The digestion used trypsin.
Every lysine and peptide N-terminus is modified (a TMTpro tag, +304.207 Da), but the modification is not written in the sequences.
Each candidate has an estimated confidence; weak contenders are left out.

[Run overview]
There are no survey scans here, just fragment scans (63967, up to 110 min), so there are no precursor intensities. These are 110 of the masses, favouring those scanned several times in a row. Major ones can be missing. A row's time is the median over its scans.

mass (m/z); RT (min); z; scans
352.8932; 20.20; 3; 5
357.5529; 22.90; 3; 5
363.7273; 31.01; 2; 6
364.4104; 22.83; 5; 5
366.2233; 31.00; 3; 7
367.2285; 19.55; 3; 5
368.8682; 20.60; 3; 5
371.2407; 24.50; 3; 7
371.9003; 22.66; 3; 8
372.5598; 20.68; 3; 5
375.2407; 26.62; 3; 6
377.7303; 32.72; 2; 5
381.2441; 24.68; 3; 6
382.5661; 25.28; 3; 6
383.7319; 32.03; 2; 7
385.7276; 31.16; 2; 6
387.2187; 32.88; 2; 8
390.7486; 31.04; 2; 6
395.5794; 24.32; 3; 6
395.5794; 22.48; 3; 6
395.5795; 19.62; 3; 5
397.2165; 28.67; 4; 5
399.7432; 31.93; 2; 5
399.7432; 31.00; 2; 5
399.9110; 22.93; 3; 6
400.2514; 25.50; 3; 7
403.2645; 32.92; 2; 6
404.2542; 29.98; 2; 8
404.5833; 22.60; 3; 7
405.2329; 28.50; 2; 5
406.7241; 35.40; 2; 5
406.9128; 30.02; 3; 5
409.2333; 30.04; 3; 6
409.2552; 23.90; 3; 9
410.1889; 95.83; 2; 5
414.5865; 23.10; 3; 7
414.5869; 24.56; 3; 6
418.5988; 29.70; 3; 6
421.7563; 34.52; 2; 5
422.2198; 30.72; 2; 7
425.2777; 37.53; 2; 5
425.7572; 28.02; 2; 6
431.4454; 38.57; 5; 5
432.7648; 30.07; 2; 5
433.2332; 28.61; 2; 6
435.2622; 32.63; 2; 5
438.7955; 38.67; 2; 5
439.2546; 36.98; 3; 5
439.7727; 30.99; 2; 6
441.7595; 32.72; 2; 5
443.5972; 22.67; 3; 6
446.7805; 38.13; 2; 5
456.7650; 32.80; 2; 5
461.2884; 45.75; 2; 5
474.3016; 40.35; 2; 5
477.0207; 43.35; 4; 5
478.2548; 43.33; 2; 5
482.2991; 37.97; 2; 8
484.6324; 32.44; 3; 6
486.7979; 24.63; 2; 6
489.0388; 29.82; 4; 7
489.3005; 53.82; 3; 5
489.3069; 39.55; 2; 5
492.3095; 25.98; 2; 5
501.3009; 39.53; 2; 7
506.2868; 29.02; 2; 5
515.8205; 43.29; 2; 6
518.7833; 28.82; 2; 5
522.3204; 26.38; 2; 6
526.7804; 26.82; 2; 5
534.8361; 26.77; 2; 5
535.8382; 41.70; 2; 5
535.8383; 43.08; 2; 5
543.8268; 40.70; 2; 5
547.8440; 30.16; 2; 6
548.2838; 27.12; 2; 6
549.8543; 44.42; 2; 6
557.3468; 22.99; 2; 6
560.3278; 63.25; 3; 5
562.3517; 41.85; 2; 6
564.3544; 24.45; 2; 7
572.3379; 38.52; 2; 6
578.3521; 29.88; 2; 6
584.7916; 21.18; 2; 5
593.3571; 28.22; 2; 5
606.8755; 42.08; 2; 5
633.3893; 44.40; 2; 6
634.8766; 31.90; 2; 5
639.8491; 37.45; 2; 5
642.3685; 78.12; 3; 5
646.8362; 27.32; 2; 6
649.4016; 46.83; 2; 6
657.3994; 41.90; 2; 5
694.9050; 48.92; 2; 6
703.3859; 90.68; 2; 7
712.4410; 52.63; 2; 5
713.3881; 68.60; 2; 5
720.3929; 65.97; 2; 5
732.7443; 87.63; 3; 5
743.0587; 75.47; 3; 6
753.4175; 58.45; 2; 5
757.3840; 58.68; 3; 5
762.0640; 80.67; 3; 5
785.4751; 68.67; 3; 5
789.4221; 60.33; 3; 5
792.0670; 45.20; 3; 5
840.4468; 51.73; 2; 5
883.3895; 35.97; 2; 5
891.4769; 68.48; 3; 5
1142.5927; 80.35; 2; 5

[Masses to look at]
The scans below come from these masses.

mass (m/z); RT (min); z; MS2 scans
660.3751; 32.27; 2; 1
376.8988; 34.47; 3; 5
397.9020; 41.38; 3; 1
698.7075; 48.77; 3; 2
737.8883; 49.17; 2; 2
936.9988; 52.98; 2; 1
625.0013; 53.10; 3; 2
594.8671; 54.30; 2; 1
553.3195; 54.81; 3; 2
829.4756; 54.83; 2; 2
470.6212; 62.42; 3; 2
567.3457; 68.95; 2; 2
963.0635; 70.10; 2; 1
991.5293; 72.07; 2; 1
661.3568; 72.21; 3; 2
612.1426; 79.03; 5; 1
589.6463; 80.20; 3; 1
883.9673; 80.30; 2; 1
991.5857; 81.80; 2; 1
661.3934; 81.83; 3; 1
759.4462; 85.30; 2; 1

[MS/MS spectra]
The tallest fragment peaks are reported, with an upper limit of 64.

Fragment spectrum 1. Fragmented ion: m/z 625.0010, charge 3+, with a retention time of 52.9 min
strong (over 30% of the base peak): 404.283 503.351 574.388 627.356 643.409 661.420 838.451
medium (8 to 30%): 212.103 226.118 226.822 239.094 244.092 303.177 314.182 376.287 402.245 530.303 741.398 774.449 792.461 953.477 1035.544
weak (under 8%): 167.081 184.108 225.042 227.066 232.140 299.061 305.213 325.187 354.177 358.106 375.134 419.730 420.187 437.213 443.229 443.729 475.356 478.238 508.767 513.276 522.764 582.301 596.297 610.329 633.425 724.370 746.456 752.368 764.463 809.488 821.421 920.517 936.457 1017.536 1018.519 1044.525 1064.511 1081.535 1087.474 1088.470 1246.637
Peak annotations:
184.11 → PN-CO internal
212.10 → PN internal
226.12 → PQ internal
232.14 → y2
244.09 → QD internal
303.18 → y3
305.21 → tag ion
314.18 → y6(2+)
325.19 → PQV internal
375.13 → MQD internal
376.29 → a1
402.25 → y4
404.28 → b1
419.73 → y8(2+)
437.21 → PNPQ internal
475.36 → a2
503.35 → b2
513.28 → y5-NH3
530.30 → y5
574.39 → b3
610.33 → y6-NH3
627.36 → y6
633.43 → a4
643.41 → b4-H2O
661.42 → b4
724.37 → y7-NH3
741.40 → y7
764.46 → a5
774.45 → b5-H2O
792.46 → b5
821.42 → y8-NH3
838.45 → y8
920.52 → b6
936.46 → y9-NH3
953.48 → y9
1017.54 → b7-H2O
1018.52 → b7-NH3
1035.54 → b7
1064.51 → y10-NH3
1081.54 → y10
1246.64 → b9
Rank 1: VVASMQDPNPQVAGR - 99%

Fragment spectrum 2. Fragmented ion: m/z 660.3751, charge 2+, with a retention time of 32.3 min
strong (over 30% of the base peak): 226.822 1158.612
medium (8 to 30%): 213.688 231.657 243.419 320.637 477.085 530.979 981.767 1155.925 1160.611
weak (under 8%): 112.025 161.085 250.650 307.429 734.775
Peak annotations: nothing assigned
Rank 1: no confident match

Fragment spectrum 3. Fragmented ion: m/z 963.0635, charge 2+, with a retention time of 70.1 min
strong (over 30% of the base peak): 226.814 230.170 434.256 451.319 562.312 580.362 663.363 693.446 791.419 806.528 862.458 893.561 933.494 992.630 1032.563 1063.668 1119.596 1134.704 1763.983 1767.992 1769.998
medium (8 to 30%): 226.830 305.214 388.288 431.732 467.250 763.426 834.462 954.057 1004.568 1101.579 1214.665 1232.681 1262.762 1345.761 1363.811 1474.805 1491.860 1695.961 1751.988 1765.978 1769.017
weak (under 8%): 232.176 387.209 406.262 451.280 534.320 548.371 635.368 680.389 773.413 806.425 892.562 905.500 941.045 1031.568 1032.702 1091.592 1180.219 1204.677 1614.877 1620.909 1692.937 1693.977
Peak annotations:
305.21 → tag ion
406.26 → a1
434.26 → b1
451.32 → y1
534.32 → a2
562.31 → b2
580.36 → y2
635.37 → a3
663.36 → b3
693.45 → y3
763.43 → a4
773.41 → b4-H2O
791.42 → b4
806.53 → y4
834.46 → a5
862.46 → b5
893.56 → y5
905.50 → a6
933.49 → b6
954.06 → prec-H2O(2+)
992.63 → y6
1004.57 → a7
1032.56 → b7
1063.67 → y7
1101.58 → b8-H2O
1119.60 → b8
1134.70 → y8
1204.68 → a9
1214.67 → b9-H2O
1232.68 → b9
1262.76 → y9
1345.76 → b10
1363.81 → y10
1474.81 → b11
1491.86 → y11
Rank 1: EQTQAAVSLLEK - 99%

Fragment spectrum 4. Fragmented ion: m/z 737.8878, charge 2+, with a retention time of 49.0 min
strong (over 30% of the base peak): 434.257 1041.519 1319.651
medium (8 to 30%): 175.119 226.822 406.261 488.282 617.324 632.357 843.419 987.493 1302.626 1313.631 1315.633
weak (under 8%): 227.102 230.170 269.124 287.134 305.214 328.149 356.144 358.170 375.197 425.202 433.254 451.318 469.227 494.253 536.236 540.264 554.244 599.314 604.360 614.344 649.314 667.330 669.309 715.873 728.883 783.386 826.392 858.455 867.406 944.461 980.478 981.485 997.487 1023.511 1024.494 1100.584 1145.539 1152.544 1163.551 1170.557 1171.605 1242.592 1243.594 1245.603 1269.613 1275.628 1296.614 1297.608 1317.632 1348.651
Peak annotations:
175.12 → y1
227.10 → PE internal
287.13 → y2-NH3
305.21 → tag ion
328.15 → TPE internal
356.14 → PEE internal
358.17 → y3-NH3
375.20 → y3
406.26 → a1
425.20 → PTPE internal
434.26 → b1
469.23 → PEEL internal
488.28 → y4
540.26 → PEELA internal
554.24 → PTPEE internal
599.31 → y5-H2O
604.36 → a3
614.34 → b3-H2O
617.32 → y5
632.36 → b3
667.33 → PTPEEL internal
669.31 → PEELAE internal
728.88 → prec-H2O(2+)
826.39 → y7-NH3
843.42 → y7
858.46 → b5
944.46 → y8
987.49 → b6
1023.51 → y9-H2O
1024.49 → y9-NH3
1041.52 → y9
1100.58 → b7
1171.61 → b8
Rank 1: EPTPEELAER - 99%

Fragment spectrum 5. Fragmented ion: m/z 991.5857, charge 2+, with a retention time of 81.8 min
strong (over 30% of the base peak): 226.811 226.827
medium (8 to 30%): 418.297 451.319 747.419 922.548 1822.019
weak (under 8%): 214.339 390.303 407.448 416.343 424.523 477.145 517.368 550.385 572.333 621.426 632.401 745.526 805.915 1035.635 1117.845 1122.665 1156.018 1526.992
Peak annotations:
390.30 → a1
418.30 → b1
451.32 → y1
517.37 → b2
550.39 → y2
621.43 → y3
747.42 → b4
922.55 → y6
1035.64 → y7
1122.67 → y8
Rank 1: IVDDISITEAAVK - 99%

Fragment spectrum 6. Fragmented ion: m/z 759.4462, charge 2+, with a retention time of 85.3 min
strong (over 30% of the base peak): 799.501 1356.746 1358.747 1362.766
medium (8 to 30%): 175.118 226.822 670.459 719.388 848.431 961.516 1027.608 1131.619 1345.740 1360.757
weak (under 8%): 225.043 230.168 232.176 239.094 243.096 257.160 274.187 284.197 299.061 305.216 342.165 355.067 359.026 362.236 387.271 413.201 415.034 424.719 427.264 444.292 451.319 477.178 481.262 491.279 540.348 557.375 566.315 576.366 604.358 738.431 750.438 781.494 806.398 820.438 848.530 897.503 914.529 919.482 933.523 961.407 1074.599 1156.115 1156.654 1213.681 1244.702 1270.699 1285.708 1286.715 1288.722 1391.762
Peak annotations:
175.12 → y1
257.16 → y2-NH3
274.19 → y2
284.20 → IIG internal
305.22 → tag ion
362.24 → b1
387.27 → y3
427.26 → y4-NH3
444.29 → y4
491.28 → b2
540.35 → y5-NH3
557.38 → y5
576.37 → a3
604.36 → b3
670.46 → y6
719.39 → b4
750.44 → prec-H2O(2+)
781.49 → y7-H2O
799.50 → y7
820.44 → a5
848.43 → b5
897.50 → y8-NH3
914.53 → y8
933.52 → a6
961.52 → b6
1027.61 → y9
1074.60 → b7
1131.62 → b8
1156.65 → y10
1244.70 → b9
Rank 1: GELDEIIGIVR - 99%

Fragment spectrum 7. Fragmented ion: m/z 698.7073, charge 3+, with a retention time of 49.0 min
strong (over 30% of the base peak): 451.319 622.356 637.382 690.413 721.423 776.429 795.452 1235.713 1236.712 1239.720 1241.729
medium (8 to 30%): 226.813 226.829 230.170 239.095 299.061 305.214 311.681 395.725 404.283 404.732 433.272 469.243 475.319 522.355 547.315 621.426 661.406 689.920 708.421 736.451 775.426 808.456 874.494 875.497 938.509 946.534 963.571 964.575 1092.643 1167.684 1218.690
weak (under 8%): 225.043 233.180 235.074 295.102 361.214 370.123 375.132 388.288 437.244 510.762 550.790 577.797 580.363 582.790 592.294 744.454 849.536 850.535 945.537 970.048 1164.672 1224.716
Peak annotations:
305.21 → tag ion
404.28 → b1
451.32 → y1
475.32 → b2
580.36 → y2
622.36 → b3
637.38 → y3
690.41 → y4-H2O
708.42 → y4
721.42 → b4
744.45 → b5-CH4SO
795.45 → y5
808.46 → b5
Rank 1: VAM(ox)VSM(ox)TGSVSAGEK - 99%
Another precursor seems to contribute: QNLDVAK [z=2] - y2 522.36, b2 547.32, y3 621.43, y4 736.45, b4 775.43, y5 849.54, b5 874.49, b6 945.54

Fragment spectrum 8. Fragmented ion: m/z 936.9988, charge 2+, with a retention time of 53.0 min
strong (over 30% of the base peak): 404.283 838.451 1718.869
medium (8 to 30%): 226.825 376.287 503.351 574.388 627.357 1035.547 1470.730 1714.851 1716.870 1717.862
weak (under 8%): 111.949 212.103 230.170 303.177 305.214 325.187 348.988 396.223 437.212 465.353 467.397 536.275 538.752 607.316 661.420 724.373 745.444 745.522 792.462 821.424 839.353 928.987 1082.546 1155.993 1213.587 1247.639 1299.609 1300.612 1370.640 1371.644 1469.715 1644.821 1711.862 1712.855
The same neutral mass as scan 1, in a different charge state and at about the same time. The peaks in common include that scan's b2, b3, b4, b5, b7, y3, y6 and y8.
Peak annotations:
212.10 → PN internal
303.18 → y3
305.21 → tag ion
325.19 → PQV internal
376.29 → a1
396.22 → PQVA internal
404.28 → b1
437.21 → PNPQ internal
503.35 → b2
574.39 → b3
607.32 → PNPQVA internal
627.36 → y6
661.42 → b4
724.37 → y7-NH3
792.46 → b5
821.42 → y8-NH3
838.45 → y8
1035.55 → b7
1299.61 → y12
1300.61 → y12 isotope
1370.64 → y13
1469.72 → y14
Rank 1: VVASMQDPNPQVAGR - 70%; VVAAM(ox)QDPNPQVAGR - 25%
Another sequence also explains some of the peaks.

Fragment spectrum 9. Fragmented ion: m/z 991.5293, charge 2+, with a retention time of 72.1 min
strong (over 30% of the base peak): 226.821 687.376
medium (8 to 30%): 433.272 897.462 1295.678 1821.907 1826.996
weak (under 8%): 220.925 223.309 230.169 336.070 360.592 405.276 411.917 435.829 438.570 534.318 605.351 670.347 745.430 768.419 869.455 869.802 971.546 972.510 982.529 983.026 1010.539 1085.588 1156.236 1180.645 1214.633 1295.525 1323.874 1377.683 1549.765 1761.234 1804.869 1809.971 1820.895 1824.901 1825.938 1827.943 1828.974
Peak annotations:
405.28 → a1
433.27 → b1
534.32 → b2
605.35 → b3
670.35 → y7-NH3
687.38 → y7
768.42 → b4
897.46 → b5
972.51 → y10
982.53 → prec-H2O(2+)
983.03 → prec-NH3(2+)
1010.54 → b6
1085.59 → y11
1180.65 → b8
1214.63 → y12
1295.68 → b9
1377.68 → y13
1549.77 → y15
Rank 1: QTAYELGLDPASLSGR - 99%

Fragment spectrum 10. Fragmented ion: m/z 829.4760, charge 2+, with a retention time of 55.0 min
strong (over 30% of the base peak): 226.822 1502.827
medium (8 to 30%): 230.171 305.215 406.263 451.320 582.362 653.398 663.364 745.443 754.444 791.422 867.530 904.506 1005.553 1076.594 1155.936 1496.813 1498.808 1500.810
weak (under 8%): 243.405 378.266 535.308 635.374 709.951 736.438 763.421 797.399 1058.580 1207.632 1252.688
Peak annotations:
305.22 → tag ion
378.27 → a1
406.26 → b1
451.32 → y1
535.31 → b2
582.36 → y2
635.37 → a3
653.40 → y3
663.36 → b3
736.44 → y4-H2O
754.44 → y4
791.42 → b4
867.53 → y5
904.51 → b5
1005.55 → b6
1058.58 → b7-H2O
1076.59 → b7
1207.63 → b8
1252.69 → y8
Rank 1: TEQQLTAMK - 99%

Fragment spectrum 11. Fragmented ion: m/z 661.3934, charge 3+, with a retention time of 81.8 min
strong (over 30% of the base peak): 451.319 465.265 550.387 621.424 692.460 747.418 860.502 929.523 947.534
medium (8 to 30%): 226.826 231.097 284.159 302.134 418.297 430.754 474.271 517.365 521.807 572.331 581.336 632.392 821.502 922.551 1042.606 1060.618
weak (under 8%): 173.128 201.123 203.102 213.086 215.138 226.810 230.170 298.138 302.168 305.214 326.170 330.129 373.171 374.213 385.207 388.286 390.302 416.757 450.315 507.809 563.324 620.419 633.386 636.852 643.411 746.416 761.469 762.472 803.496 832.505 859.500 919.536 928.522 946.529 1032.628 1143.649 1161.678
The same neutral mass as scan 5, in a different charge state and at about the same time. Shared peaks include scan 5's b1, b2, b4, y1, y2, y3 and y6.
Peak annotations:
173.13 → IS-CO internal
201.12 → IS internal
203.10 → TE-CO internal
213.09 → TE-H2O internal
215.14 → IT internal
231.10 → TE internal
284.16 → SIT-H2O internal
302.13 → TEA internal
302.17 → SIT internal
305.21 → tag ion
330.13 → VDD internal
373.17 → TEAA internal
390.30 → a1
418.30 → b1
451.32 → y1
517.37 → b2
550.39 → y2
621.42 → y3
632.39 → b3
692.46 → y4
747.42 → b4
803.50 → y5-H2O
821.50 → y5
832.51 → a5
860.50 → b5
919.54 → a6
922.55 → y6
929.52 → b6-H2O
947.53 → b6
1032.63 → a7
1042.61 → b7-H2O
1060.62 → b7
1143.65 → b8-H2O
Rank 1: IVDDISITEAAVK - 99%

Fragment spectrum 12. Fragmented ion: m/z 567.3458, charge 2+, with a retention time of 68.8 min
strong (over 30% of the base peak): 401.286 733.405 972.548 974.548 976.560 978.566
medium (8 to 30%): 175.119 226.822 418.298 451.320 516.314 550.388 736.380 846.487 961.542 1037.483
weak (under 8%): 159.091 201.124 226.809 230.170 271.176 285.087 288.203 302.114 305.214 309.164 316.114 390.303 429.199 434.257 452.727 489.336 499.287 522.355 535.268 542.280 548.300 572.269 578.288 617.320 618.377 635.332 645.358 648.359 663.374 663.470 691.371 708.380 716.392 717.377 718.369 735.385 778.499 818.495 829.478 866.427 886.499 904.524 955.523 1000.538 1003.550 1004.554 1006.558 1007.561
Peak annotations:
175.12 → y1
271.18 → y2-NH3
288.20 → y2
305.21 → tag ion
316.11 → AED internal
390.30 → a1
401.29 → y3
418.30 → b1
429.20 → AEDI internal
489.34 → b2
499.29 → y4-NH3
516.31 → y4
618.38 → b3
645.36 → y5
716.39 → y6
733.41 → b4
818.50 → a5
846.49 → b5
Rank 1: LAEDILR - 99%

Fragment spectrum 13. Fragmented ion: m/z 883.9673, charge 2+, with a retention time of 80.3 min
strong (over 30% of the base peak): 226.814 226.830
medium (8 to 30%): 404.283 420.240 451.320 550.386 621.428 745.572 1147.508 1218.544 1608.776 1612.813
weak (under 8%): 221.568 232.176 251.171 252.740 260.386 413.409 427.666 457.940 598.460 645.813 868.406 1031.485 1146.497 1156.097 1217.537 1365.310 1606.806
Peak annotations:
420.24 → b1
451.32 → y1
550.39 → y2
621.43 → y3
868.41 → b4
1031.49 → b5
1146.50 → b6
1147.51 → b6 isotope
1217.54 → b7
1218.54 → b7 isotope
Rank 1: DWFDYDAVK - 99%

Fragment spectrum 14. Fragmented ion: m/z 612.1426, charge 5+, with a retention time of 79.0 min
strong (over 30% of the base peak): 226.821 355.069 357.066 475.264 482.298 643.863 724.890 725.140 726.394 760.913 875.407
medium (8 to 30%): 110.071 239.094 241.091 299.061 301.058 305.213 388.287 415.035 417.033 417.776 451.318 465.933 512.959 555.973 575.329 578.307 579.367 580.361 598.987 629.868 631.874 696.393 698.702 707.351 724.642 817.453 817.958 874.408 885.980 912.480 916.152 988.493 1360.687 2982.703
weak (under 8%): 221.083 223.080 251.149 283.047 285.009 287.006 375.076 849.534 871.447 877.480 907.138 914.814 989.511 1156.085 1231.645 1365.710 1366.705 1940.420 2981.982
Peak annotations:
110.07 → imm H
305.21 → tag ion
417.78 → y4(2+)
475.26 → b7(3+)
482.30 → y5(2+)
512.96 → b8(3+)
555.97 → b9(3+)
575.33 → y7(2+)
578.31 → b3
598.99 → b10(3+)
631.87 → y8(2+)
643.86 → b6(2+)
696.39 → y9(2+)
698.70 → b13(3+)
707.35 → b4
760.91 → y10(2+)
817.45 → y11(2+)
817.96 → y11(2+) isotope
885.98 → y12(2+)
Rank 1: TGDEFKHLEELADEINKR - 99%

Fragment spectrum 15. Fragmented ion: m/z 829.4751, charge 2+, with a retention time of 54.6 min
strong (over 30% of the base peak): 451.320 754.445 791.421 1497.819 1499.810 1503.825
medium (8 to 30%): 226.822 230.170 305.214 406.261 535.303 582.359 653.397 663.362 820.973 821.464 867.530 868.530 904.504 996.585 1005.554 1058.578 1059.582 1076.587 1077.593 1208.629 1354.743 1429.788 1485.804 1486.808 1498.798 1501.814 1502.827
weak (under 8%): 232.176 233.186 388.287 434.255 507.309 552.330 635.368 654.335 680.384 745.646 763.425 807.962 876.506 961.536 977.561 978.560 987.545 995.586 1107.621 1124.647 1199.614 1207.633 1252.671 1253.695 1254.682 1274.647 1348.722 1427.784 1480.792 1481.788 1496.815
Same precursor as scan 10 and at about the same time. Recurring here: that scan's b6, b7, b8, y1, y2, y3, y4 and y5.
Peak annotations:
305.21 → tag ion
406.26 → b1
451.32 → y1
507.31 → a2
535.30 → b2
582.36 → y2
635.37 → a3
653.40 → y3
663.36 → b3
754.45 → y4
763.43 → a4
791.42 → b4
867.53 → y5
868.53 → y5 isotope
876.51 → a5
904.50 → b5
977.56 → a6
978.56 → y6-NH3
987.55 → b6-H2O
995.59 → y6
996.59 → y6 isotope
1005.55 → b6
1058.58 → b7-H2O
1076.59 → b7
1077.59 → b7 isotope
1207.63 → b8
Rank 1: TEQQLTAMK - 99%

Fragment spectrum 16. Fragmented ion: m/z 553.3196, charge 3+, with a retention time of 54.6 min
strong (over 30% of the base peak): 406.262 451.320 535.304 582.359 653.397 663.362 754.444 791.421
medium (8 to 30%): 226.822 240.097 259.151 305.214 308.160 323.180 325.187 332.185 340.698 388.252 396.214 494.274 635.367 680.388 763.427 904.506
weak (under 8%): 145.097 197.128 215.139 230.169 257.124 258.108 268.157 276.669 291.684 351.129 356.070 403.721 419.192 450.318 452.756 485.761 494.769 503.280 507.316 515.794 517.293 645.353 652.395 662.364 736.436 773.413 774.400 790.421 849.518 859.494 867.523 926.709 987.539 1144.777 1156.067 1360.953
The same neutral mass as scan 10, at another charge and at about the same time. Shared peaks include that scan's b3, b4, b5, y1, y2, y3, y4 and y5.
Peak annotations:
197.13 → LT-H2O internal
215.14 → LT internal
240.10 → EQ-H2O internal
257.12 → QQ internal
258.11 → EQ internal
291.68 → y2(2+)
305.21 → tag ion
406.26 → b1
451.32 → y1
517.29 → b2-H2O
535.30 → b2
582.36 → y2
635.37 → a3
645.35 → b3-H2O
653.40 → y3
663.36 → b3
736.44 → y4-H2O
754.44 → y4
763.43 → a4
773.41 → b4-H2O
774.40 → b4-NH3
791.42 → b4
849.52 → y5-H2O
867.52 → y5
904.51 → b5
987.54 → b6-H2O
Rank 1: TEQQLTAMK - 99%

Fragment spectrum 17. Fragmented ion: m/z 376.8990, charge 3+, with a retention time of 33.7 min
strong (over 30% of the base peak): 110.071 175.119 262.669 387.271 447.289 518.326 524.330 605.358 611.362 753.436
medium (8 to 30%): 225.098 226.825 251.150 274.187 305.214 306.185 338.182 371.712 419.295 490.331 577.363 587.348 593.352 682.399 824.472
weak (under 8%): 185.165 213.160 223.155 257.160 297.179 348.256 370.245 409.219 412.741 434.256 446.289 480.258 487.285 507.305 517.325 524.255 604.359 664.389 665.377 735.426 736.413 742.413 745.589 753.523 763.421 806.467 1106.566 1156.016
Peak annotations:
110.07 → imm H
175.12 → y1
185.17 → LV-CO internal
213.16 → LV internal
223.16 → HL-CO internal
225.10 → SH internal
251.15 → HL internal
257.16 → y2-NH3
262.67 → y4(2+)
274.19 → y2
297.18 → y5-H2O(2+)
305.21 → tag ion
306.19 → y5(2+)
338.18 → SHL internal
348.26 → a1
370.25 → y3-NH3
371.71 → b5(2+)
387.27 → y3
409.22 → ASHL internal
419.30 → a2
447.29 → b2
490.33 → a3
507.31 → y4-NH3
518.33 → b3
524.33 → y4
577.36 → a4
587.35 → b4-H2O
593.35 → y5-H2O
605.36 → b4
611.36 → y5
664.39 → y6-H2O
665.38 → y6-NH3
682.40 → y6
735.43 → y7-H2O
736.41 → y7-NH3
742.41 → b5
753.44 → y7
Rank 1: AAASHLVR - 99%

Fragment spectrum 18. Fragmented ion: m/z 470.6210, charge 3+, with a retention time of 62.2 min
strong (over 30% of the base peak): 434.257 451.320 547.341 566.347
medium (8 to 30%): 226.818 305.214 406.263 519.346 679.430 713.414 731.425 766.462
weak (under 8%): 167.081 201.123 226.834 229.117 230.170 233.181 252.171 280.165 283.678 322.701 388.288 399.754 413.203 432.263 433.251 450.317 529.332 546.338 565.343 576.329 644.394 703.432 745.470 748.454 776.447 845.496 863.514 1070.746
Peak annotations:
201.12 → SL internal
229.12 → LD internal
283.68 → y2(2+)
305.21 → tag ion
406.26 → a1
413.20 → PSLD internal
432.26 → y5(2+)
434.26 → b1
451.32 → y1
519.35 → a2
529.33 → b2-H2O
547.34 → b2
566.35 → y2
644.39 → b3
679.43 → y3
703.43 → a4
713.41 → b4-H2O
731.43 → b4
748.45 → y4-H2O
766.46 → y4
845.50 → y5-H2O
863.51 → y5
Rank 1: EIPSLDK - 99%

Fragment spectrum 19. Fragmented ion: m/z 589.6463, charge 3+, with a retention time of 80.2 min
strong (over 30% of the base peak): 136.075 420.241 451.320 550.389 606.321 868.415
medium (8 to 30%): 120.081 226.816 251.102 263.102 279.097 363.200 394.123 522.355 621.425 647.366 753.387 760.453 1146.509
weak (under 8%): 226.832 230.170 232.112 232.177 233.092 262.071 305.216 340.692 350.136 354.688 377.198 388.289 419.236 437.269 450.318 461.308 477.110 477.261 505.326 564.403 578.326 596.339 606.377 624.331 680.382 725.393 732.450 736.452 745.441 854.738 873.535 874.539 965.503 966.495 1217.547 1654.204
Same neutral mass as scan 13, in a different charge state and at about the same time. Recurring here: that scan's b1, b4, b6, b7, y1, y2 and y3.
Peak annotations:
120.08 → imm F
136.08 → imm Y
251.10 → DY-CO internal
263.10 → FD internal
279.10 → DY internal
305.22 → tag ion
350.14 → YDA internal
394.12 → DYD internal
420.24 → b1
451.32 → y1
550.39 → y2
578.33 → a2
606.32 → b2
621.43 → y3
725.39 → a3
736.45 → y4
753.39 → b3
868.42 → b4
1146.51 → b6
1217.55 → b7
Rank 1: DWFDYDAVK - 99%

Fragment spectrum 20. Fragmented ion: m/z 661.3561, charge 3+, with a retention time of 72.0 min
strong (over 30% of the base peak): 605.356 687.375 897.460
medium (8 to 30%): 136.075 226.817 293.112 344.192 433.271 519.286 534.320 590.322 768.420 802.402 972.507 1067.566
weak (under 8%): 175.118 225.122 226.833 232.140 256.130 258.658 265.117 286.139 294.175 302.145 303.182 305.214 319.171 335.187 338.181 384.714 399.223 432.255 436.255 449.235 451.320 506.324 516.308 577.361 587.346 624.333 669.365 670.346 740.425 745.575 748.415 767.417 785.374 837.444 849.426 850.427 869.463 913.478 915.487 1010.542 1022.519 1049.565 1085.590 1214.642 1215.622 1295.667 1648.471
The same neutral mass as scan 9, at another charge and at about the same time. Shared peaks include that scan's b4, b5, b6, b9, y7, y10, y11 and y12.
Peak annotations:
136.08 → imm Y
175.12 → y1
232.14 → y2
256.13 → PAS internal
265.12 → YE-CO internal
286.14 → GLD internal
293.11 → YE internal
302.15 → y3-NH3
305.21 → tag ion
319.17 → y3
335.19 → y7-H2O(2+)
344.19 → y7(2+)
399.22 → LGLD internal
432.26 → y4
433.27 → b1
506.32 → a2
516.31 → b2-H2O
519.29 → y5
534.32 → b2
577.36 → a3
587.35 → b3-H2O
590.32 → y6
605.36 → b3
669.37 → y7-H2O
670.35 → y7-NH3
687.38 → y7
740.43 → a4
768.42 → b4
785.37 → y8-NH3
802.40 → y8
869.46 → a5
897.46 → b5
915.49 → y9
972.51 → y10
1010.54 → b6
1067.57 → b7
1085.59 → y11
1214.64 → y12
1295.67 → b9
Rank 1: QTAYELGLDPASLSGR - 99%
Another precursor seems to contribute: MSTPEIGQGTLIDYR [z=3] - y2 338.18, b3 624.33, y7 837.44, b5 850.43, y9 1022.52

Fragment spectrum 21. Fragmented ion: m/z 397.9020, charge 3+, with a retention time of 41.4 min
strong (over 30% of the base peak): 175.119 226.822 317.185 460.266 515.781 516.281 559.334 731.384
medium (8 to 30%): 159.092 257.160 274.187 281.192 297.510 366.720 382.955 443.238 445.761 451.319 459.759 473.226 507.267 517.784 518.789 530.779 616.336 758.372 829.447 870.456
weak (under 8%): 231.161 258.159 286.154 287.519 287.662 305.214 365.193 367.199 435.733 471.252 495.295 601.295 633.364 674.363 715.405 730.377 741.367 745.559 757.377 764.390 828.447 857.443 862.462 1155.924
Peak annotations:
159.09 → imm W
175.12 → y1
231.16 → b1(2+)
257.16 → y2-NH3
258.16 → VW-CO internal
274.19 → y2
286.15 → VW internal
305.21 → tag ion
317.19 → b3(2+)
366.72 → b4(2+)
443.24 → y3-NH3
459.76 → b5(2+)
460.27 → y3
559.33 → y4
616.34 → b3-NH3
633.36 → b3
674.36 → y5
715.41 → b4-NH3
731.38 → y6
Rank 1: RGDVWVR - 99%

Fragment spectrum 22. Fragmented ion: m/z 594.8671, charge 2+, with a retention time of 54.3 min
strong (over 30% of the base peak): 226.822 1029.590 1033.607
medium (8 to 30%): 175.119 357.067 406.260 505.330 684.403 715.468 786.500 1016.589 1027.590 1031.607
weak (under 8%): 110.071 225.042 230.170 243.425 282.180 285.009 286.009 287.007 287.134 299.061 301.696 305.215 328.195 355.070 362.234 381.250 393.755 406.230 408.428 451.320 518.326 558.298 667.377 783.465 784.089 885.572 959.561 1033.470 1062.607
Peak annotations:
175.12 → y1
282.18 → PLA internal
287.13 → y2-NH3
305.22 → tag ion
381.25 → VPLA internal
406.26 → b1
505.33 → b2
667.38 → y6-NH3
684.40 → y6
715.47 → b4
783.47 → y7
786.50 → b5
885.57 → b6
Rank 1: TVPLAVER - 99%

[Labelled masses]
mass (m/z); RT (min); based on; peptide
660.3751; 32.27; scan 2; unlabelled
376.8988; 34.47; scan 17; AAASHLVR
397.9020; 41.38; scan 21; RGDVWVR
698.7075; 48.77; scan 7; VAM(ox)VSM(ox)TGSVSAGEK
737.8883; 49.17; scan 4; EPTPEELAER
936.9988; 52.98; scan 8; VVASMQDPNPQVAGR (uncertain)
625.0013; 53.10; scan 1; VVASMQDPNPQVAGR
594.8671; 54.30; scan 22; TVPLAVER
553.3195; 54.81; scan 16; TEQQLTAMK
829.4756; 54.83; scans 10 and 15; TEQQLTAMK
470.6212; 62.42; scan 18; EIPSLDK
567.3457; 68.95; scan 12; LAEDILR
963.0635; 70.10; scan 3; EQTQAAVSLLEK
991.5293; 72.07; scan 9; QTAYELGLDPASLSGR
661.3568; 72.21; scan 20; QTAYELGLDPASLSGR
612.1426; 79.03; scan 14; TGDEFKHLEELADEINKR
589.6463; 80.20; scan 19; DWFDYDAVK
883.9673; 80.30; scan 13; DWFDYDAVK
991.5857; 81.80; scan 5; IVDDISITEAAVK
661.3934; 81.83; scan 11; IVDDISITEAAVK
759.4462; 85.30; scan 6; GELDEIIGIVR